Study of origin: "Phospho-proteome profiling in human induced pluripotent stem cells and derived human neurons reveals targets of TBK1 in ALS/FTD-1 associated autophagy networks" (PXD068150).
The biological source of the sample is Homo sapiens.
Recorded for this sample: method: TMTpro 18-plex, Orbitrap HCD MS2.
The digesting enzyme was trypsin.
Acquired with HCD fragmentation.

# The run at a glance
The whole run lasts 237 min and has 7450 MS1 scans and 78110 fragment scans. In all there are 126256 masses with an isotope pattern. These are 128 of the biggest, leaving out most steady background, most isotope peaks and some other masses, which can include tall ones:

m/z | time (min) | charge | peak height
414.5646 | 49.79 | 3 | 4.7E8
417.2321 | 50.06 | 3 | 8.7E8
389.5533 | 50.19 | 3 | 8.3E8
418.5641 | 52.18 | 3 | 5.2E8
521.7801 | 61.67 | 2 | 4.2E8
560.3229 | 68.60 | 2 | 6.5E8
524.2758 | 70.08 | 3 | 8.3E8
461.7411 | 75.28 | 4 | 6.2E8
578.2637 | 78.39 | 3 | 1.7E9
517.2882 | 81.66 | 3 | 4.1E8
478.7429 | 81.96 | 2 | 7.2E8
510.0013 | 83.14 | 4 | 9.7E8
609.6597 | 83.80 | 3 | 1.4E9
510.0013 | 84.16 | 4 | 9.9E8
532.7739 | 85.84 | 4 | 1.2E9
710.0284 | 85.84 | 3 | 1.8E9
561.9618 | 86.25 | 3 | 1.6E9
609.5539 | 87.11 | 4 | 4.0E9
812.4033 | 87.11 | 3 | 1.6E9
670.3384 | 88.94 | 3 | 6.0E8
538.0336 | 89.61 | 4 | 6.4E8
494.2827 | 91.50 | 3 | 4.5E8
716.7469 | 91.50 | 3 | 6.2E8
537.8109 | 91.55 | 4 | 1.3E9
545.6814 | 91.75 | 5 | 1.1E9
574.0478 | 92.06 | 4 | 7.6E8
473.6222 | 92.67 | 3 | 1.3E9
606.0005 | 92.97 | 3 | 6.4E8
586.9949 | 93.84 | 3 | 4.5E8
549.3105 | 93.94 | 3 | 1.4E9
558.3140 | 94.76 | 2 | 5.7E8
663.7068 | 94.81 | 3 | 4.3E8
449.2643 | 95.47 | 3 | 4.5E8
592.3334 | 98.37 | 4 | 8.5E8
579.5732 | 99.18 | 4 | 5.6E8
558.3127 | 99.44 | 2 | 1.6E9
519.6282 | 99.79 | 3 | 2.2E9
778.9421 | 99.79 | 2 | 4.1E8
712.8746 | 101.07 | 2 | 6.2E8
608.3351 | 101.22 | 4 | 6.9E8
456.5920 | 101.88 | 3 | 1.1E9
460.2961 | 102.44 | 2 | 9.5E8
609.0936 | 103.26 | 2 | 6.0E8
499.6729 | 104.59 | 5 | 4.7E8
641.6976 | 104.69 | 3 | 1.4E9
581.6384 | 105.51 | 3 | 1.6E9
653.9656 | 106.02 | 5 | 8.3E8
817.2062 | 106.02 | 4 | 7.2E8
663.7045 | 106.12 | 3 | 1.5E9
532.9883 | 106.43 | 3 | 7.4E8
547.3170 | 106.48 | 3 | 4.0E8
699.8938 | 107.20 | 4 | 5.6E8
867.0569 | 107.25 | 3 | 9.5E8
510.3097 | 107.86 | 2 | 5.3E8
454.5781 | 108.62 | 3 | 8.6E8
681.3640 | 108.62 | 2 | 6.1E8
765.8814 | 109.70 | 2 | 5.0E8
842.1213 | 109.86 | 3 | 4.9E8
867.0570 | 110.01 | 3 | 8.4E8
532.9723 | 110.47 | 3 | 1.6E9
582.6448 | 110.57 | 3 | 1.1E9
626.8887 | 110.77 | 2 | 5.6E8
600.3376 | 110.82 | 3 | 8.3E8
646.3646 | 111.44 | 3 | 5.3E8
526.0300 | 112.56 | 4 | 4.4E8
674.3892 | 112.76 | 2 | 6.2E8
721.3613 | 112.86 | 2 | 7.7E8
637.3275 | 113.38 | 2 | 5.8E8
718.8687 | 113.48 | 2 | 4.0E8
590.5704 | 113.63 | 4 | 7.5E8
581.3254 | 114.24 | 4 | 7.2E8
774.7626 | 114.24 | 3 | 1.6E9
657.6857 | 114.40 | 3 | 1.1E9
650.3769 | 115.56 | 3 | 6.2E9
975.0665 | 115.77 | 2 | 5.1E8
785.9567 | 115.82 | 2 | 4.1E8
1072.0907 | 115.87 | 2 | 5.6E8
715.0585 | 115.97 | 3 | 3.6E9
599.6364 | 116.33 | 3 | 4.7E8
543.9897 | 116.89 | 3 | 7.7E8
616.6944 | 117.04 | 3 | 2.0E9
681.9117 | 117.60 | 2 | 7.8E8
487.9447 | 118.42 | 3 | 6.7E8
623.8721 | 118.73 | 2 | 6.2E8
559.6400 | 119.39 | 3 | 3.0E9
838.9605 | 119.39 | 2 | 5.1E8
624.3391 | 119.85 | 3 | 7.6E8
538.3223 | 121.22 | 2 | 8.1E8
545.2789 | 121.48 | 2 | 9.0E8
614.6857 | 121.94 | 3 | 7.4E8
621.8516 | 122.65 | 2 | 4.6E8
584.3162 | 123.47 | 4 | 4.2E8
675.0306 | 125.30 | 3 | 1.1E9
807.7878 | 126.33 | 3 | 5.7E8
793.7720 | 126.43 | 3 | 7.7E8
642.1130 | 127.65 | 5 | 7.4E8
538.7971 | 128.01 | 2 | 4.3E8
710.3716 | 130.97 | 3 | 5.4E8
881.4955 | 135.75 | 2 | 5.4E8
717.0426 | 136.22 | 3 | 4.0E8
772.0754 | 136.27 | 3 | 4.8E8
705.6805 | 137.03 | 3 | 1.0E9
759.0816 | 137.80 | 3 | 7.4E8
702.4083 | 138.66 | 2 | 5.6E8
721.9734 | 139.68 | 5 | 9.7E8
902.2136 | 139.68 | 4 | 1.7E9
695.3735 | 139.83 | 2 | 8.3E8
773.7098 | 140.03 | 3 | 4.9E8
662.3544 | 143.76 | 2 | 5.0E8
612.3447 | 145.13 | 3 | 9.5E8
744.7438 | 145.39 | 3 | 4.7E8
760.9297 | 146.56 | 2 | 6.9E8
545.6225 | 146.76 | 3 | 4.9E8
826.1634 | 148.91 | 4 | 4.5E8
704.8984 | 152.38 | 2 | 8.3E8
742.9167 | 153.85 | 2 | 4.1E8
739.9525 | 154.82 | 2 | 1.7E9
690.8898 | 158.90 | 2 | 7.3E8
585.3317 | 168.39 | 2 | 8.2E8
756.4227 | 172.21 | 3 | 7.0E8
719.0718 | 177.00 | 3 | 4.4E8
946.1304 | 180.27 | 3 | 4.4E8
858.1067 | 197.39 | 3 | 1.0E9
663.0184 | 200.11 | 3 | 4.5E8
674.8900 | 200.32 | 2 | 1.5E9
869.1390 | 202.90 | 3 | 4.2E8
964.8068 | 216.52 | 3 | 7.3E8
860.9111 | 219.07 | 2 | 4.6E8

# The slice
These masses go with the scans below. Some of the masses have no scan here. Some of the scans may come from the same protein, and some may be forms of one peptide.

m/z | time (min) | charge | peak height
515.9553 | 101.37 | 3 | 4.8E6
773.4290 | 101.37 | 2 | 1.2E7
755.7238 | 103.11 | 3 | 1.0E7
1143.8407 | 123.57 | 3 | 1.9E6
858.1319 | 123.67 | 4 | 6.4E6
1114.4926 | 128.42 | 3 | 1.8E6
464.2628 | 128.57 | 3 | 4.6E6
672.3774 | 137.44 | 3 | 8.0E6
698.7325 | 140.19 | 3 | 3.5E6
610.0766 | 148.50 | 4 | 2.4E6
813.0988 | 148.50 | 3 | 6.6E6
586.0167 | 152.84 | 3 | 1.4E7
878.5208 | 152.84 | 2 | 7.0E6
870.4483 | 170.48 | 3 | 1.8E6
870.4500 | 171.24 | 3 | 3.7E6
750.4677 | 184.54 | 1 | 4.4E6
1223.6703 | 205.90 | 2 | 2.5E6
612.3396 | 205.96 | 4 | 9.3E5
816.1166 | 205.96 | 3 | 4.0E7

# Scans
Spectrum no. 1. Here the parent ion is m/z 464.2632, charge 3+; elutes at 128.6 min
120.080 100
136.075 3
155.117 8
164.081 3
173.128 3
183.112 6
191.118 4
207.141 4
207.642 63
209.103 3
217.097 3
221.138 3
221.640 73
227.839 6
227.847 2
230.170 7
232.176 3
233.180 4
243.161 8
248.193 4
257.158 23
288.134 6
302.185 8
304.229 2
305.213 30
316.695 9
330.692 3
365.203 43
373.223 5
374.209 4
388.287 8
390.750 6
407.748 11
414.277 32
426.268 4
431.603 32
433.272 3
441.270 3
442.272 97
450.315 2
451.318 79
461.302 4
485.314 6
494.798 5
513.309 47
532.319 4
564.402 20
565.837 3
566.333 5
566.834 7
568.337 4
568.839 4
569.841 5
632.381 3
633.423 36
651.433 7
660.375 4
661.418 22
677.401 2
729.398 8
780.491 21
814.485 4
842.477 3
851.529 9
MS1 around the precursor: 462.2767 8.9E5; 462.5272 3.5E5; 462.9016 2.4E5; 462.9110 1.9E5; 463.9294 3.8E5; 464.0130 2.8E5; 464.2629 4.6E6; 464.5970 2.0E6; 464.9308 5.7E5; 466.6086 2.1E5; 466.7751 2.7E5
Leading candidate: [TMTpro]-HASFLSATPR (confidence 65%); else [TMTpro]-HAFSLSATPR (confidence 5%); else something unlisted (confidence 30%)
These differ by one swap of neighbours.
Annotation (top candidate): F immonium at 120.080, b1 at 442.272, b1^2 at 221.640, b2 at 513.309, b4-H2O^2 at 365.203, a1 at 414.277, whole tag at 305.213, b2^2 at 257.158, b4-H2O at 729.398, a2 at 485.314, y3 at 373.223, b4^2 at 374.209, b5-H2O at 842.477

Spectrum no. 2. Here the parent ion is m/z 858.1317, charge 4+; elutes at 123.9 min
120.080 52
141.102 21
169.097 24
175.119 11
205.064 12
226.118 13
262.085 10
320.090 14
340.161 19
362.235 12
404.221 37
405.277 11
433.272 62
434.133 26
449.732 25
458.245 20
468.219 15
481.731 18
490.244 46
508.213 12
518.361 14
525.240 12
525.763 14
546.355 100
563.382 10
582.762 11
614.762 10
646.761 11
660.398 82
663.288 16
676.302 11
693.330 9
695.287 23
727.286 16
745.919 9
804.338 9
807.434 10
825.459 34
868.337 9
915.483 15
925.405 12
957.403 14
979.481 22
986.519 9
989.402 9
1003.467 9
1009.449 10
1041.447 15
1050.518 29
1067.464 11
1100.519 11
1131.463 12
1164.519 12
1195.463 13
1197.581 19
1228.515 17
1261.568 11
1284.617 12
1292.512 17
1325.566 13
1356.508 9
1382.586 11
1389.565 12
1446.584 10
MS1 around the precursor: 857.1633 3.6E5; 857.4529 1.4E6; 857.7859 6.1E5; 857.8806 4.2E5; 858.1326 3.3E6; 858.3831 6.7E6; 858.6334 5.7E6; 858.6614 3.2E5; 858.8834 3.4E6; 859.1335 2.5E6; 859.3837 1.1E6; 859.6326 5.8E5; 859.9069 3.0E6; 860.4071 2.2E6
Leading candidate: [TMTpro]-GAINMGDAFS[Phospho]PAPAGNQGPPPMMGMNMNNR (confidence 90%)
Annotation: b3 at 546.355, b4 at 660.398, b2 at 433.272, F immonium at 120.080, y12^2 at 695.287, y11 at 1292.512, y20^2 at 1041.447, y18^2 at 957.403, a3 at 518.361, y10 at 1195.463, b1 at 362.235, y12 at 1389.565, y1 at 175.119, y11^2 at 646.761, a2 at 405.277, y13 at 1446.584

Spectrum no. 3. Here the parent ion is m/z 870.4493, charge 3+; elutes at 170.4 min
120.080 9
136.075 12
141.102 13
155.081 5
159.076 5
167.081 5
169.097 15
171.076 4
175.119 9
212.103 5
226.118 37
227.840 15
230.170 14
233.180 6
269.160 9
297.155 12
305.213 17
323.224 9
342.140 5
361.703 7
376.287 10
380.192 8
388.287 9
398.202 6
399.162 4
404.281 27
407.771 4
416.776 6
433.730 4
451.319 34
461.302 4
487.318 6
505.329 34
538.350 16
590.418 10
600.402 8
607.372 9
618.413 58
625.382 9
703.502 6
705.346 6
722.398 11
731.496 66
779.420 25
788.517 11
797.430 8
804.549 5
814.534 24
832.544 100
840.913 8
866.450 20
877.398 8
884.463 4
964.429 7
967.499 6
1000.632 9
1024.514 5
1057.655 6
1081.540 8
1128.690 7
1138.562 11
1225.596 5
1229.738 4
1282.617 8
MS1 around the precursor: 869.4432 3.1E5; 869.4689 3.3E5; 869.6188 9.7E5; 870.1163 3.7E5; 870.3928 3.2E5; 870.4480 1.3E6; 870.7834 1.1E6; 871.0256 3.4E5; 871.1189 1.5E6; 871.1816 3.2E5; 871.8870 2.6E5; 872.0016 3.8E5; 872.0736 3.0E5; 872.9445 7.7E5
Leading candidate: [TMTpro]-VTLLTPAGATGSGGGTSGDS[Phospho]SK[TMTpro] (confidence 95%)
Annotation: b5 at 832.544, b4 at 731.496, b3 at 618.413, internal PAG at 226.118, y1 at 451.319, b2 at 505.329, b1 at 404.281, y5-H3PO4 at 779.420, b5-H2O at 814.534, y6-H3PO4 at 866.450, whole tag at 305.213, y2 at 538.350, internal PA at 169.097, internal PA-CO at 141.102, internal PAGA at 297.155, y4-H3PO4 at 722.398, y10-H3PO4 at 1138.562, a1 at 376.287, a3 at 590.418, y3-H3PO4 at 607.372, b7 at 1000.632, y9-H3PO4 at 1081.540, y5 at 877.398, b3-H2O at 600.402, y12-H3PO4 at 1282.617, y6 at 964.429, b9 at 1128.690, y4-H3PO4^2 at 361.703, y7-H3PO4 at 967.499, y3 at 705.346, b8 at 1057.655, b2-H2O at 487.318, internal PAGAT at 398.202, a4 at 703.502, y8-H3PO4 at 1024.514, y11-H3PO4 at 1225.596, internal TG at 159.076, a5 at 804.549, y6-H3PO4^2 at 433.730, b10 at 1229.738

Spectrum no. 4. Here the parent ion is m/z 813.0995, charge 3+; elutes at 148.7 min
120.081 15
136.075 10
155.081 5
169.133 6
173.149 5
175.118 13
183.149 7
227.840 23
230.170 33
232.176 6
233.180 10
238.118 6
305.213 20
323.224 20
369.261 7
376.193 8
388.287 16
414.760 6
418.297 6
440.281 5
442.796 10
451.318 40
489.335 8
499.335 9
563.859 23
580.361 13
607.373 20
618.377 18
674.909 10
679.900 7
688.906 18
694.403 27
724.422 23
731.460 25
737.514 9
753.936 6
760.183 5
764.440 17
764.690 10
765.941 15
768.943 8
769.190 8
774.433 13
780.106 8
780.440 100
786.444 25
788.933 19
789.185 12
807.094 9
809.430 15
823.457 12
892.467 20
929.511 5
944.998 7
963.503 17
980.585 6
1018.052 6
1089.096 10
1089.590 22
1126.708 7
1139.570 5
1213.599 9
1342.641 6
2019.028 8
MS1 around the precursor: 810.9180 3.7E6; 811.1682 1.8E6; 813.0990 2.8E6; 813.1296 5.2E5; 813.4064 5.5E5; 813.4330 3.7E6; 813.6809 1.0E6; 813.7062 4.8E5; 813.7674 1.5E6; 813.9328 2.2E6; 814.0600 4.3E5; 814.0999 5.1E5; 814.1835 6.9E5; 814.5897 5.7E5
Leading candidate: [TMTpro]-K[TMTpro]FLESYAT[Phospho]DNEK[TMTpro] (confidence 99%)
Annotation: precursor-H3PO4^3 at 780.440, y1 at 451.318, y3 at 694.403, b4^2 at 563.859, b7^2 at 724.422, whole tag at 305.213, y5-H3PO4 at 892.467, b5^2 at 607.373, b6^2 at 688.906, y6-H3PO4 at 963.503, y4 at 809.430, F immonium at 120.081, b8-H3PO4^2 at 765.941, y2 at 580.361, b9-H3PO4^2 at 823.457, b2^2 at 442.796, Y immonium at 136.075, b3^2 at 499.335, b1 at 737.514, precursor-H2O^3 at 807.094, y8-H3PO4 at 1213.599, b6-H2O^2 at 679.900, b11-H3PO4^2 at 944.998, b1^2 at 369.261, b4 at 1126.708, y9-H3PO4 at 1342.641

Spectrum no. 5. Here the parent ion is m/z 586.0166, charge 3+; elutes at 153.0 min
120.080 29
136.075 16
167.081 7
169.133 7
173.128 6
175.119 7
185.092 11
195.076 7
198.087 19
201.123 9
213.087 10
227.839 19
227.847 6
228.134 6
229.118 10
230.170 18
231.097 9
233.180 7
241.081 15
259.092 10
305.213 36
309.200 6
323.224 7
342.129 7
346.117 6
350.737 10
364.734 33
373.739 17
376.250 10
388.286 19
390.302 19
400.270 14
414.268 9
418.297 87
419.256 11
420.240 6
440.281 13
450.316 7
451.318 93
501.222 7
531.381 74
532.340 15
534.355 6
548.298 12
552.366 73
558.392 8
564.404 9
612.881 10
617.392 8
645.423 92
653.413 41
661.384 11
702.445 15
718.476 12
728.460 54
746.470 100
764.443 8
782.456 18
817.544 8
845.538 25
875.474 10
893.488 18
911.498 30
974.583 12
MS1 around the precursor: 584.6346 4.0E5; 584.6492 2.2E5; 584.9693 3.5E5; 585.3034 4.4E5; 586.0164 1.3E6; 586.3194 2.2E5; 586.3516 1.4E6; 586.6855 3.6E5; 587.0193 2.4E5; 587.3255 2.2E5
Leading candidate: [TMTpro]-LLNTVEETTK[TMTpro] (confidence 99%)
Annotation: b4 at 746.470, y1 at 451.318, b3 at 645.423, b1 at 418.297, b2 at 531.381, y2 at 552.366, b4-H2O at 728.460, y3 at 653.413, whole tag at 305.213, y5 at 911.498, b5 at 845.538, a1 at 390.302, y4 at 782.456, y5-H2O at 893.488, internal EE-H2O at 241.081, b6 at 974.583, a4 at 718.476, internal EE at 259.092, internal VE at 229.118, internal ET-H2O at 213.087, internal ET at 231.097, internal TV at 201.123, y4-H2O at 764.443, a5 at 817.544, internal TV-CO at 173.128, y2-H2O at 534.355, internal LN at 228.134

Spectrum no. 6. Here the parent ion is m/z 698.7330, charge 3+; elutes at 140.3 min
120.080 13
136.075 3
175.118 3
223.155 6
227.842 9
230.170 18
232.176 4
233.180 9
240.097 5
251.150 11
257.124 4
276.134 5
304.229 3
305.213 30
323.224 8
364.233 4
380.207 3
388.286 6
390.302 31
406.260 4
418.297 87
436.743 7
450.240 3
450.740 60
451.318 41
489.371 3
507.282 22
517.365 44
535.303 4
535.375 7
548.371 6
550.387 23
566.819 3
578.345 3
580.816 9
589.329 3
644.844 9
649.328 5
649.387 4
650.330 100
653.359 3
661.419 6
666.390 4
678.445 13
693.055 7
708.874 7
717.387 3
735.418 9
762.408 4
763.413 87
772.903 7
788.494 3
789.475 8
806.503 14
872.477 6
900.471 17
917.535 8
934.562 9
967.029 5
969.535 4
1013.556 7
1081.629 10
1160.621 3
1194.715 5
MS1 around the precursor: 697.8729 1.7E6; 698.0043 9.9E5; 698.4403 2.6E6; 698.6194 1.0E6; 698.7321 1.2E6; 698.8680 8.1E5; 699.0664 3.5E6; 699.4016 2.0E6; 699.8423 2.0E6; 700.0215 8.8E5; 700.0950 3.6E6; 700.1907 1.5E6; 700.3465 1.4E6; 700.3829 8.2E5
Leading candidate: [TMTpro]-TEDIHLFQQQVK[TMTpro] (confidence 99%)
Annotation: b3 at 650.330, b4 at 763.413, b5^2 at 450.740, y1 at 451.318, whole tag at 305.213, y2 at 550.387, b6^2 at 507.282, b5 at 900.471, y4 at 806.503, F immonium at 120.080, y3 at 678.445, internal IH at 251.150, y6 at 1081.629, y5 at 934.562, b7^2 at 580.816, b8^2 at 644.844, a4 at 735.418, y5-NH3 at 917.535, y4-NH3 at 789.475, b10^2 at 772.903, b6 at 1013.556, precursor-NH3^3 at 693.055, b9^2 at 708.874, internal IH-CO at 223.155, y3-NH3 at 661.419, a5 at 872.477, y7 at 1194.715, internal FQ at 276.134, internal QQ at 257.124, internal IHL at 364.233, b2 at 535.303, b1 at 406.260, y8^2 at 666.390, b7 at 1160.621, y4-H2O at 788.494

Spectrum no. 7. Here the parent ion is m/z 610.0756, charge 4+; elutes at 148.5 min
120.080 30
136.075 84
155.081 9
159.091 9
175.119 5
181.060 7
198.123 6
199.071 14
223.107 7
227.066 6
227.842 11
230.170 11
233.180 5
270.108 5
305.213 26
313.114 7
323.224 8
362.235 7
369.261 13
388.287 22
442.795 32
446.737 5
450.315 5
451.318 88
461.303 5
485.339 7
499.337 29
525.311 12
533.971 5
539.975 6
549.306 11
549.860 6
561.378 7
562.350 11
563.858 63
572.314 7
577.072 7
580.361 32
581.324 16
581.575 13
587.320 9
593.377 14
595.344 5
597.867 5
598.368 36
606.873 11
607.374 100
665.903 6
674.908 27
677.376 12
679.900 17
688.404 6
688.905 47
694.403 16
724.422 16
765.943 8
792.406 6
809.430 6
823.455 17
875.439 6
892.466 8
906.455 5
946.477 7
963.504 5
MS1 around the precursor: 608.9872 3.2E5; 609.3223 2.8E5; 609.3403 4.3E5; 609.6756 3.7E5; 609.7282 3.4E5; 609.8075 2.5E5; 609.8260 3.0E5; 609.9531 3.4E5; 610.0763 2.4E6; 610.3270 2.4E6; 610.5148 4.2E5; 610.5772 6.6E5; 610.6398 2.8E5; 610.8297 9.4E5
The same neutral mass as scan 4, at another charge and at about the same time. The peaks in common include that scan's b4^2, b5^2, b6^2, b7^2, y1, y2, y3 and y4.
Leading candidate: [TMTpro]-K[TMTpro]FLESYAT[Phospho]DNEK[TMTpro] (confidence 95%)
Annotation: b5^2 at 607.374, y1 at 451.318, Y immonium at 136.075, b4^2 at 563.858, b6^2 at 688.905, b5-H2O^2 at 598.368, b2^2 at 442.795, y2 at 580.361, F immonium at 120.080, b3^2 at 499.337, whole tag at 305.213, b6-H2O^2 at 679.900, b9-H3PO4^2 at 823.455, b7^2 at 724.422, y3 at 694.403, b1^2 at 369.261, y3-NH3 at 677.376, y2-H2O at 562.350, b8-H3PO4^2 at 765.943, y5-H3PO4 at 892.466, y4 at 809.430, y4-NH3 at 792.406, y5-H3PO4^2 at 446.737, y6-H3PO4 at 963.504

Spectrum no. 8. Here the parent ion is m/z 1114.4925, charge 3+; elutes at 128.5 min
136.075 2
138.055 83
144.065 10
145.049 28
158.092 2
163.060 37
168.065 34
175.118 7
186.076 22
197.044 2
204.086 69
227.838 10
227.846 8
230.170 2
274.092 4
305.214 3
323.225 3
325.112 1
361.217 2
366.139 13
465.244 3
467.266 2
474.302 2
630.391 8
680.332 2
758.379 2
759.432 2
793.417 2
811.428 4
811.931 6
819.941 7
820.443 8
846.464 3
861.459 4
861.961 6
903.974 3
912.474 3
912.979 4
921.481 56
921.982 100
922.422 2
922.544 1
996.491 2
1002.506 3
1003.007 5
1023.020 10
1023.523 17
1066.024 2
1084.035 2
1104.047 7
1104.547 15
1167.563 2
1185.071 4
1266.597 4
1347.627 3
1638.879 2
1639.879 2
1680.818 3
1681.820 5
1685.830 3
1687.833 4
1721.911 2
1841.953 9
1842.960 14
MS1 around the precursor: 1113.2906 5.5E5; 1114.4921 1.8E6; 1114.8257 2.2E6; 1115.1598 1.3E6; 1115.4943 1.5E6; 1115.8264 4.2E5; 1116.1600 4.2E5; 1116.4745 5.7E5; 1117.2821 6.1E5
Leading candidate: [TMTpro]-C[Carbamidomethyl]TN[Glycan:HexNAc2Hex8]LSEGVLSVR (confidence 90%)
Annotation: Y1^2+i at 921.982, oxonium HexNAc fragment at 138.055, oxonium HexNAc at 204.086, Y1^2 at 921.481, oxonium HexNAc-2H2O at 168.065, oxonium HexNAc-H2O at 186.076, Y2^2+i at 1023.523, Y3^2+i at 1104.547, Y1+i at 1842.960, oxonium HexHexNAc at 366.139, Y2^2 at 1023.020, oxonium HexNAc fragment at 144.065, Y1 at 1841.953, Y0^2+i at 820.443, y6 at 630.391, Y0^2 at 819.941, y1 at 175.118, Y3^2 at 1104.047, Y4^2 at 1185.071, b1 at 465.244, y8 at 846.464, whole tag at 305.214, b3 at 680.332, Y0+i at 1639.879, y7 at 759.432, b4 at 793.417, y3 at 361.217, Y0 at 1638.879, y1-NH3 at 158.092, y4 at 474.302

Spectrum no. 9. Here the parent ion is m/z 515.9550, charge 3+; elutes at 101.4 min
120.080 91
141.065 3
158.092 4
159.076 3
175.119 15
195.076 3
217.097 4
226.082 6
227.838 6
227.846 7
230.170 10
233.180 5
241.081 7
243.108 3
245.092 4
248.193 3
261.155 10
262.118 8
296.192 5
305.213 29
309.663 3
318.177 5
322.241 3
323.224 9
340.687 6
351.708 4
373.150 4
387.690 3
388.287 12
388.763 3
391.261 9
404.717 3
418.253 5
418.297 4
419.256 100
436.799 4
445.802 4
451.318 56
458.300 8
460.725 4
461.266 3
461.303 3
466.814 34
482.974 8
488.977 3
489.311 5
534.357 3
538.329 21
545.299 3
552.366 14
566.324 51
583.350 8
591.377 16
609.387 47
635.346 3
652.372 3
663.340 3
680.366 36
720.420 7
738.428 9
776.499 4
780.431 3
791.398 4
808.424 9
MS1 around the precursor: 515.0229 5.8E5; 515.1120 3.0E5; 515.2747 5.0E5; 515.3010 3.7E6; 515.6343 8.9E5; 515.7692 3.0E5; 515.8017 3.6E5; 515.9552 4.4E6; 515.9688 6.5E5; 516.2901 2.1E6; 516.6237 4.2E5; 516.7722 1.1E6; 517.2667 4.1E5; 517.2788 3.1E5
Leading candidate: [TMTpro]-NFNQEGTK[TMTpro] (confidence 99%)
Annotation: b1 at 419.256, F immonium at 120.080, y1 at 451.318, b2 at 566.324, y3 at 609.387, b3 at 680.366, whole tag at 305.213, a2 at 538.329, y3-H2O at 591.377, y2 at 552.366, a1 at 391.261, b4 at 808.424, y4 at 738.428, internal FN at 262.118, y4-H2O at 720.420, y3-H2O^2 at 296.192, b4-NH3 at 791.398, internal NQ at 243.108, a3 at 652.372, a4 at 780.431, y2-H2O at 534.357, internal GT at 159.076, internal GT-H2O at 141.065, b3-NH3 at 663.340

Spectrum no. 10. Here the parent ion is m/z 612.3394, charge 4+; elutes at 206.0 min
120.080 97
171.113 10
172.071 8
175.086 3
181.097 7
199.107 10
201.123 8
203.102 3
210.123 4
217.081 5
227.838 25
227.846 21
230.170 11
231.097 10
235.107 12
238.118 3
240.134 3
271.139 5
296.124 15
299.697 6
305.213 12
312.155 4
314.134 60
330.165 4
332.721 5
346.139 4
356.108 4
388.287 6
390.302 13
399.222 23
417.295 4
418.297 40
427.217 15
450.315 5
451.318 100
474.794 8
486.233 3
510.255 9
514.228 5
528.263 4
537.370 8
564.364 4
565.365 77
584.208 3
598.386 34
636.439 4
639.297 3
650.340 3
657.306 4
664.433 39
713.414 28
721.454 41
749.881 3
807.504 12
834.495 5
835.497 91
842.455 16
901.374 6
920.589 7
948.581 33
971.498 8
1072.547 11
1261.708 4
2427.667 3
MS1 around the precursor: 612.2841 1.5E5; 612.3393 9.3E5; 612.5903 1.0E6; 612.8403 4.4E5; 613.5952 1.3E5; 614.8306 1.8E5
Leading candidate: [TMTpro]-LFVGNLPTDITEEDFK[TMTpro] (confidence 99%)
Annotation: y1 at 451.318, F immonium at 120.080, b5 at 835.497, b2 at 565.365, internal PTD at 314.134, b4 at 721.454, b1 at 418.297, b3 at 664.433, y2 at 598.386, b6 at 948.581, y3 at 713.414, y4 at 842.455, internal PTD-H2O at 296.124, internal LPTD at 427.217, a1 at 390.302, a5 at 807.504, whole tag at 305.213, y6 at 1072.547, internal PT at 199.107, internal TE at 231.097, internal PT-CO at 171.113, y5 at 971.498, internal GN at 172.071, a2 at 537.370, internal PT-H2O at 181.097, a6 at 920.589, y2^2 at 299.697, internal TD at 217.081, internal VGN at 271.139, y6-NH3^2 at 528.263, b9 at 1261.708, internal TDI-H2O at 312.155, a3 at 636.439, internal PTDITE at 657.306, internal TDI at 330.165, y10^2 at 749.881, internal TE-CO at 203.102

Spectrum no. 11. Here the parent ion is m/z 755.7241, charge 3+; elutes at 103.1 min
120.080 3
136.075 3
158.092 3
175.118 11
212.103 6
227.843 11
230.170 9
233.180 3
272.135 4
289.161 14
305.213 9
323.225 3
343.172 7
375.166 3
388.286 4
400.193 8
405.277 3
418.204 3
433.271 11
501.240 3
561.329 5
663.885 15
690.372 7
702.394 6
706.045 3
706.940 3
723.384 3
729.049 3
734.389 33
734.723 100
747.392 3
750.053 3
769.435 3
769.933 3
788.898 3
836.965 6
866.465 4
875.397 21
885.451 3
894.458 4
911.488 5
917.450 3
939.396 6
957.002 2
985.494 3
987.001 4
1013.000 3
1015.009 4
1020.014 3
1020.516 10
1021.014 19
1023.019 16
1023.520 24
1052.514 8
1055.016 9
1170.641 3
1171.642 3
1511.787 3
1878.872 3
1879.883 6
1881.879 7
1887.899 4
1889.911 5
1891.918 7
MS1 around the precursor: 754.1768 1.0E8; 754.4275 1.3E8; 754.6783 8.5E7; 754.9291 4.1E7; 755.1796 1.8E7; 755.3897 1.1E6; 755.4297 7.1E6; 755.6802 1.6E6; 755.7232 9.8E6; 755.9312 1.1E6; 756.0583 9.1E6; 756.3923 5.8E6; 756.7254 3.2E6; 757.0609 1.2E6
Leading candidate: [TMTpro]-QQEGFK[TMTpro]PNYM[Oxidation]ENR (confidence 99%)
Annotation: precursor-CH4SO^3 at 734.389, y7-CH4SO at 875.397, b6^2 at 663.885, y2 at 289.161, b1 at 433.271, y1 at 175.118, whole tag at 305.213, y3-H2O at 400.193, b3 at 690.372, y7 at 939.396, b2 at 561.329, y2-NH3 at 272.135, b5 at 894.458, a5 at 866.465, precursor-NH3^3 at 750.053, b4 at 747.392, F immonium at 120.080, y1-NH3 at 158.092, y10-CH4SO at 1511.787, a1 at 405.277, b8^2+i at 769.933, internal PNY at 375.166, y4-CH4SO at 501.240, y3 at 418.204, b8^2 at 769.435, Y immonium at 136.075

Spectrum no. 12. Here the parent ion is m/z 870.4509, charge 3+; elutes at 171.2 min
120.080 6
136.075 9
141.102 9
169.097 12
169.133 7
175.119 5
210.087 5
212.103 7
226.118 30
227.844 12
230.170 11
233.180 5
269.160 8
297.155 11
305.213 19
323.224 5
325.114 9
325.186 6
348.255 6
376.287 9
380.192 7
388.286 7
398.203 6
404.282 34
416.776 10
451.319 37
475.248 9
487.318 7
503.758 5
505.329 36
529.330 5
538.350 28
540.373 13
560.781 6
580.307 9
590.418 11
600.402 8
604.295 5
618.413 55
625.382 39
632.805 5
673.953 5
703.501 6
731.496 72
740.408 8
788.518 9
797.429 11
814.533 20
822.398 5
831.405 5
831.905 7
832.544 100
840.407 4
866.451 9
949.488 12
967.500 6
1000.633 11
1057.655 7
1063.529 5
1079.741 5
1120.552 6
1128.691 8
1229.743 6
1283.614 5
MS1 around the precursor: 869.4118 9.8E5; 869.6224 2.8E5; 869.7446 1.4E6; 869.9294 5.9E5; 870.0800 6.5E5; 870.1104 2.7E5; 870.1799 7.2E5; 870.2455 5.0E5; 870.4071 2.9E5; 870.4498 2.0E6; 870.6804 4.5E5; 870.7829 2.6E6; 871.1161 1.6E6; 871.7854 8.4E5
The same precursor as scan 3. A modification may sit on another residue here, which would move the fragments between the two sites. Recurring here: that scan's b4, b5, b7, b8, b9, b10, y1 and y2.
Leading candidate: [TMTpro]-VTLLTPAGATGSGGGTS[Phospho]GDSSK[TMTpro] (confidence 85%); else [TMTpro]-VTLLTPAGATGSGGGT[Phospho]SGDSSK[TMTpro] (confidence 10%)
The fragments leave the site open.
Annotation (top candidate): b5 at 832.544, b4 at 731.496, b3 at 618.413, y3 at 625.382, y1 at 451.319, b2 at 505.329, b1 at 404.282, internal PAG at 226.118, y2 at 538.350, b5-H2O at 814.533, whole tag at 305.213, internal PA at 169.097, y5 at 797.429, a3 at 590.418, b7 at 1000.633, internal PAGA at 297.155, a1 at 376.287, y6-H3PO4 at 866.451, internal PA-CO at 141.102, b3-H2O at 600.402, b9 at 1128.691, y4 at 740.408, b2-H2O at 487.318, b8 at 1057.655, a4 at 703.501, b10 at 1229.743, internal PAGAT at 398.203, y7-H3PO4 at 967.500, y17-H3PO4^2 at 840.407

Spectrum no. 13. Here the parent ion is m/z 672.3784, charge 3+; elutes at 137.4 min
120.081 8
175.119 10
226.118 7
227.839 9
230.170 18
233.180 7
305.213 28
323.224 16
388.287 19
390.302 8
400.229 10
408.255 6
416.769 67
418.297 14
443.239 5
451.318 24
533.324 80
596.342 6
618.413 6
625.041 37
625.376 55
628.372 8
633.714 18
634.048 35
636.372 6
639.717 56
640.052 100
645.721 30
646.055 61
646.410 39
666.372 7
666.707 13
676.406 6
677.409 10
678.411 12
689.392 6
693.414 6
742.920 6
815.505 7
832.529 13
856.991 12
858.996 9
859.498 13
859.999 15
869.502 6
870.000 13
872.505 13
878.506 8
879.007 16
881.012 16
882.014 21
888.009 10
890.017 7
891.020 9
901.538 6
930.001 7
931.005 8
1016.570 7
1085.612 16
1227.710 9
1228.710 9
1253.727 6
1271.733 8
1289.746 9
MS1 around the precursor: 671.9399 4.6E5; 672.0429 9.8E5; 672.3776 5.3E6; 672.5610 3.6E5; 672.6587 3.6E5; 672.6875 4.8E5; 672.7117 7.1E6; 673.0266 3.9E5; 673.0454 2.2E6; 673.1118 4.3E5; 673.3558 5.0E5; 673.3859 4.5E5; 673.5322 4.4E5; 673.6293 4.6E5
Leading candidate: [TMTpro]-LDIPTGTT[Phospho]PQRK[TMTpro] (confidence 75%); else [TMTpro]-LDIPTGT[Phospho]TPQRK[TMTpro] (confidence 15%); else [TMTpro]-LDIPT[Phospho]GTTPQRK[TMTpro] (confidence 10%)
The fragments leave the site open.
Annotation (top candidate): precursor-H3PO4^3+i at 640.052, b2 at 533.324, y4^2 at 416.769, precursor-H3PO4^3 at 639.717, b3 at 646.410, whole tag at 305.213, y1 at 451.318, b8-H3PO4 at 1085.612, b1 at 418.297, precursor-H2O^3+i at 666.707, y4 at 832.529, y9-H3PO4 at 1271.733, a1 at 390.302, y4-NH3 at 815.505, precursor-H2O^3 at 666.372, y4-NH3^2 at 408.255, y9-H3PO4^2 at 636.372, a3 at 618.413

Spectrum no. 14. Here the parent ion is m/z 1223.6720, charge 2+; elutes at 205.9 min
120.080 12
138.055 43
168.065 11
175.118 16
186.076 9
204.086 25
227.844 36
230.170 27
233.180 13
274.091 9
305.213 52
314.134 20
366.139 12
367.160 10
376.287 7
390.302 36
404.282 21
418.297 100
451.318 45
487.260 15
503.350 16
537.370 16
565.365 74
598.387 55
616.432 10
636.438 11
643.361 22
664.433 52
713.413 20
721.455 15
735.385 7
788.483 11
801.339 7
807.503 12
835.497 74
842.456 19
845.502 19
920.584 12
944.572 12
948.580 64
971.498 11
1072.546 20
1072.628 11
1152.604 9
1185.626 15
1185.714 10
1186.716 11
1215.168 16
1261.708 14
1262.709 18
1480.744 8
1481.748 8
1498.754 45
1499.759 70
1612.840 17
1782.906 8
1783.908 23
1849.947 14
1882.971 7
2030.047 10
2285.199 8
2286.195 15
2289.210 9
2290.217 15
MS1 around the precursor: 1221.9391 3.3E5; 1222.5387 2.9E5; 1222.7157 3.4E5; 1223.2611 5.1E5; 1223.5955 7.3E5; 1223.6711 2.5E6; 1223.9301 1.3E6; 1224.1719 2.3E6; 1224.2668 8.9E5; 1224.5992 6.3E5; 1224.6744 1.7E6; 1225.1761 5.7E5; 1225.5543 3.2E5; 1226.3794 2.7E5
The same neutral mass as scan 10, at another charge and at about the same time. The peaks in common include scan 10's b6, b9, y1, y2, y3, y4, y5 and y6.
Leading candidate: [TMTpro]-LFVGNLPTDITEEDFK[TMTpro] (confidence 99%)
Annotation: b1 at 418.297, b2 at 565.365, b5 at 835.497, y10+i at 1499.759, b6 at 948.580, y2 at 598.387, whole tag at 305.213, b3 at 664.433, y10 at 1498.754, y1 at 451.318, a1 at 390.302, y6 at 1072.546, y3 at 713.413, internal PTD at 314.134, y4 at 842.456, b9+i at 1262.709, a2 at 537.370, y7 at 1185.626, b4 at 721.455, b9 at 1261.708, F immonium at 120.080, a6 at 920.584, a5 at 807.503, a3 at 636.438, y5 at 971.498, y10-H2O+i at 1481.748, y10-H2O at 1480.744, y13 at 1782.906

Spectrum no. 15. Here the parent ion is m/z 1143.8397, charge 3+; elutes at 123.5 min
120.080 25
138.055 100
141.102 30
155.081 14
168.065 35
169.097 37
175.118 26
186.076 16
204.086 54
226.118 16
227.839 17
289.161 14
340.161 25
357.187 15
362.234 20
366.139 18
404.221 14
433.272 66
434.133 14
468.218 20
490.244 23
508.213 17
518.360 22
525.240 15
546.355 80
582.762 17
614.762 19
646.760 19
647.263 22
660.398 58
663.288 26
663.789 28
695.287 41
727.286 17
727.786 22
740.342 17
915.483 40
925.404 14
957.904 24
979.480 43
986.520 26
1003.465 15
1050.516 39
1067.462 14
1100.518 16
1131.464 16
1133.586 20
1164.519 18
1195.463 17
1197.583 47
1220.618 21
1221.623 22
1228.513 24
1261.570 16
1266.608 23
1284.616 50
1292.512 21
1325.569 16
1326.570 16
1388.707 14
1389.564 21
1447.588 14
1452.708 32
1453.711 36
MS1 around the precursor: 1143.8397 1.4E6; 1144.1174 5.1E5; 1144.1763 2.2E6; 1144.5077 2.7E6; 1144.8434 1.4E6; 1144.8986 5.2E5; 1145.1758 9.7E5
Same neutral mass as scan 2, in a different charge state and at about the same time. The peaks in common include scan 2's b1, b2, b3, b4 and y1.
Leading candidate: [TMTpro]-GAINMGDAFS[Phospho]PAPAGNQGPPPMMGMNMNNR (confidence 90%)
Annotation: b3 at 546.355, b2 at 433.272, b4 at 660.398, y1 at 175.118, F immonium at 120.080, internal PAGN at 340.161, a3 at 518.360, internal PAGNQ at 468.218, b1 at 362.234, internal PAG at 226.118, internal PAGNQG at 525.240, y2 at 289.161

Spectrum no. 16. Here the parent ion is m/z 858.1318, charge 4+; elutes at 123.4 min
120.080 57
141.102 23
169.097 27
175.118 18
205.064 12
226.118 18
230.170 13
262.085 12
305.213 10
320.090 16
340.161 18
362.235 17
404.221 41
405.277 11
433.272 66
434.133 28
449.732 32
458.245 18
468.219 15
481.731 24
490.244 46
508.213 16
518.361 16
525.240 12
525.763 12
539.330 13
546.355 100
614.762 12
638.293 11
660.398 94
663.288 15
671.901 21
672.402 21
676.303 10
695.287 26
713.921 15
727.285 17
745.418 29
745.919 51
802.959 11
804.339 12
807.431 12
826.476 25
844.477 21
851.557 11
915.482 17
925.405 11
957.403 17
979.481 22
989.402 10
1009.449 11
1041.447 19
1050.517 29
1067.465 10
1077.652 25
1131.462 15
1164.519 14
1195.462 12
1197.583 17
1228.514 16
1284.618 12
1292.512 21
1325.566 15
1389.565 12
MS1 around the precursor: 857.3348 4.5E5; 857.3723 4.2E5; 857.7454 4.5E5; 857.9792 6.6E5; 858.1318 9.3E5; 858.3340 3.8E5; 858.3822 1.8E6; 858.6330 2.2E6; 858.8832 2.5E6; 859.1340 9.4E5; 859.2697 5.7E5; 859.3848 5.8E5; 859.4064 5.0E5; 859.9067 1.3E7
The same precursor as scan 2. The peaks in common include scan 2's b4, y1, y10, y11, y12, y12^2, y18^2 and y20^2.
Leading candidate: [TMTpro]-GAINMGDAFS[Phospho]PAPAGNQGPPPMMGMNMNNR (confidence 90%)
Annotation: b3 at 546.355, b4 at 660.398, b2 at 433.272, F immonium at 120.080, y12^2 at 695.287, y11 at 1292.512, y20^2 at 1041.447, y1 at 175.118, y18^2 at 957.403, b1 at 362.235, a3 at 518.361, y12 at 1389.565, y10 at 1195.462, a2 at 405.277

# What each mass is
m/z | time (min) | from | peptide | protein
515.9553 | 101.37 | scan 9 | [TMTpro]-NFNQEGTK[TMTpro] | KIF11
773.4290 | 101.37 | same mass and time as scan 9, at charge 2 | [TMTpro]-NFNQEGTK[TMTpro] | KIF11
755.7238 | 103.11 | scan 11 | [TMTpro]-QQEGFK[TMTpro]PNYM[Oxidation]ENR | PSPC1
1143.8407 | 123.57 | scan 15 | [TMTpro]-GAINMGDAFS[Phospho]PAPAGNQGPPPMMGMNMNNR | PSPC1
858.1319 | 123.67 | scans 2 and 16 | [TMTpro]-GAINMGDAFS[Phospho]PAPAGNQGPPPMMGMNMNNR | PSPC1
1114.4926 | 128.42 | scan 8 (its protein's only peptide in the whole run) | [TMTpro]-C[Carbamidomethyl]TN[Glycan:HexNAc2Hex8]LSEGVLSVR | EXT2 (rests on one peptide)
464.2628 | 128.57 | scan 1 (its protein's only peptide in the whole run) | [TMTpro]-HASFLSATPR (uncertain) | STPG2, if the peptide is right (rests on one peptide)
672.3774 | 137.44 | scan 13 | [TMTpro]-LDIPTGTT[Phospho]PQRK[TMTpro] (site uncertain) | KIF11
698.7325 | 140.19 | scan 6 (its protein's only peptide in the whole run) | [TMTpro]-TEDIHLFQQQVK[TMTpro] | C3orf38 (rests on one peptide)
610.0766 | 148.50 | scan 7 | [TMTpro]-K[TMTpro]FLESYAT[Phospho]DNEK[TMTpro] | UPF3B
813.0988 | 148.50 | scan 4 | [TMTpro]-K[TMTpro]FLESYAT[Phospho]DNEK[TMTpro] | UPF3B
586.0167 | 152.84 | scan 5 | [TMTpro]-LLNTVEETTK[TMTpro] | KIF11
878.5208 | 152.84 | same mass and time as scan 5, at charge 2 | [TMTpro]-LLNTVEETTK[TMTpro] | KIF11
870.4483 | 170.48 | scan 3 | [TMTpro]-VTLLTPAGATGSGGGTSGDS[Phospho]SK[TMTpro] | UPF3B
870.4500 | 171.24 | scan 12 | [TMTpro]-VTLLTPAGATGSGGGTS[Phospho]GDSSK[TMTpro] (site uncertain) | UPF3B
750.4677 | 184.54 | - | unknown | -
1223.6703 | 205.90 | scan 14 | [TMTpro]-LFVGNLPTDITEEDFK[TMTpro] | PSPC1
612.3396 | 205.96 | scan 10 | [TMTpro]-LFVGNLPTDITEEDFK[TMTpro] | PSPC1
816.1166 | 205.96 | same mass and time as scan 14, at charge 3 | [TMTpro]-LFVGNLPTDITEEDFK[TMTpro] | PSPC1

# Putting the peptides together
- Scans 2, 10, 11, 14, 15 and 16: 3 peptides of Paraspeckle component 1 (PSPC1, Q8WXF1). These scans cover residues 84-99, 375-387 and 400-429 of its 523 residues.
- Scans 3, 4, 7 and 12: 2 peptides of Regulator of nonsense transcripts 3B (UPF3B, Q9BZI7). These scans cover residues 14-35 and 162-173 of its 483 residues.
- Scans 5, 9 and 13: 3 peptides of Kinesin-like protein KIF11 (KIF11, P52732). These scans cover residues 499-508, 785-792 and 919-930 of its 1056 residues.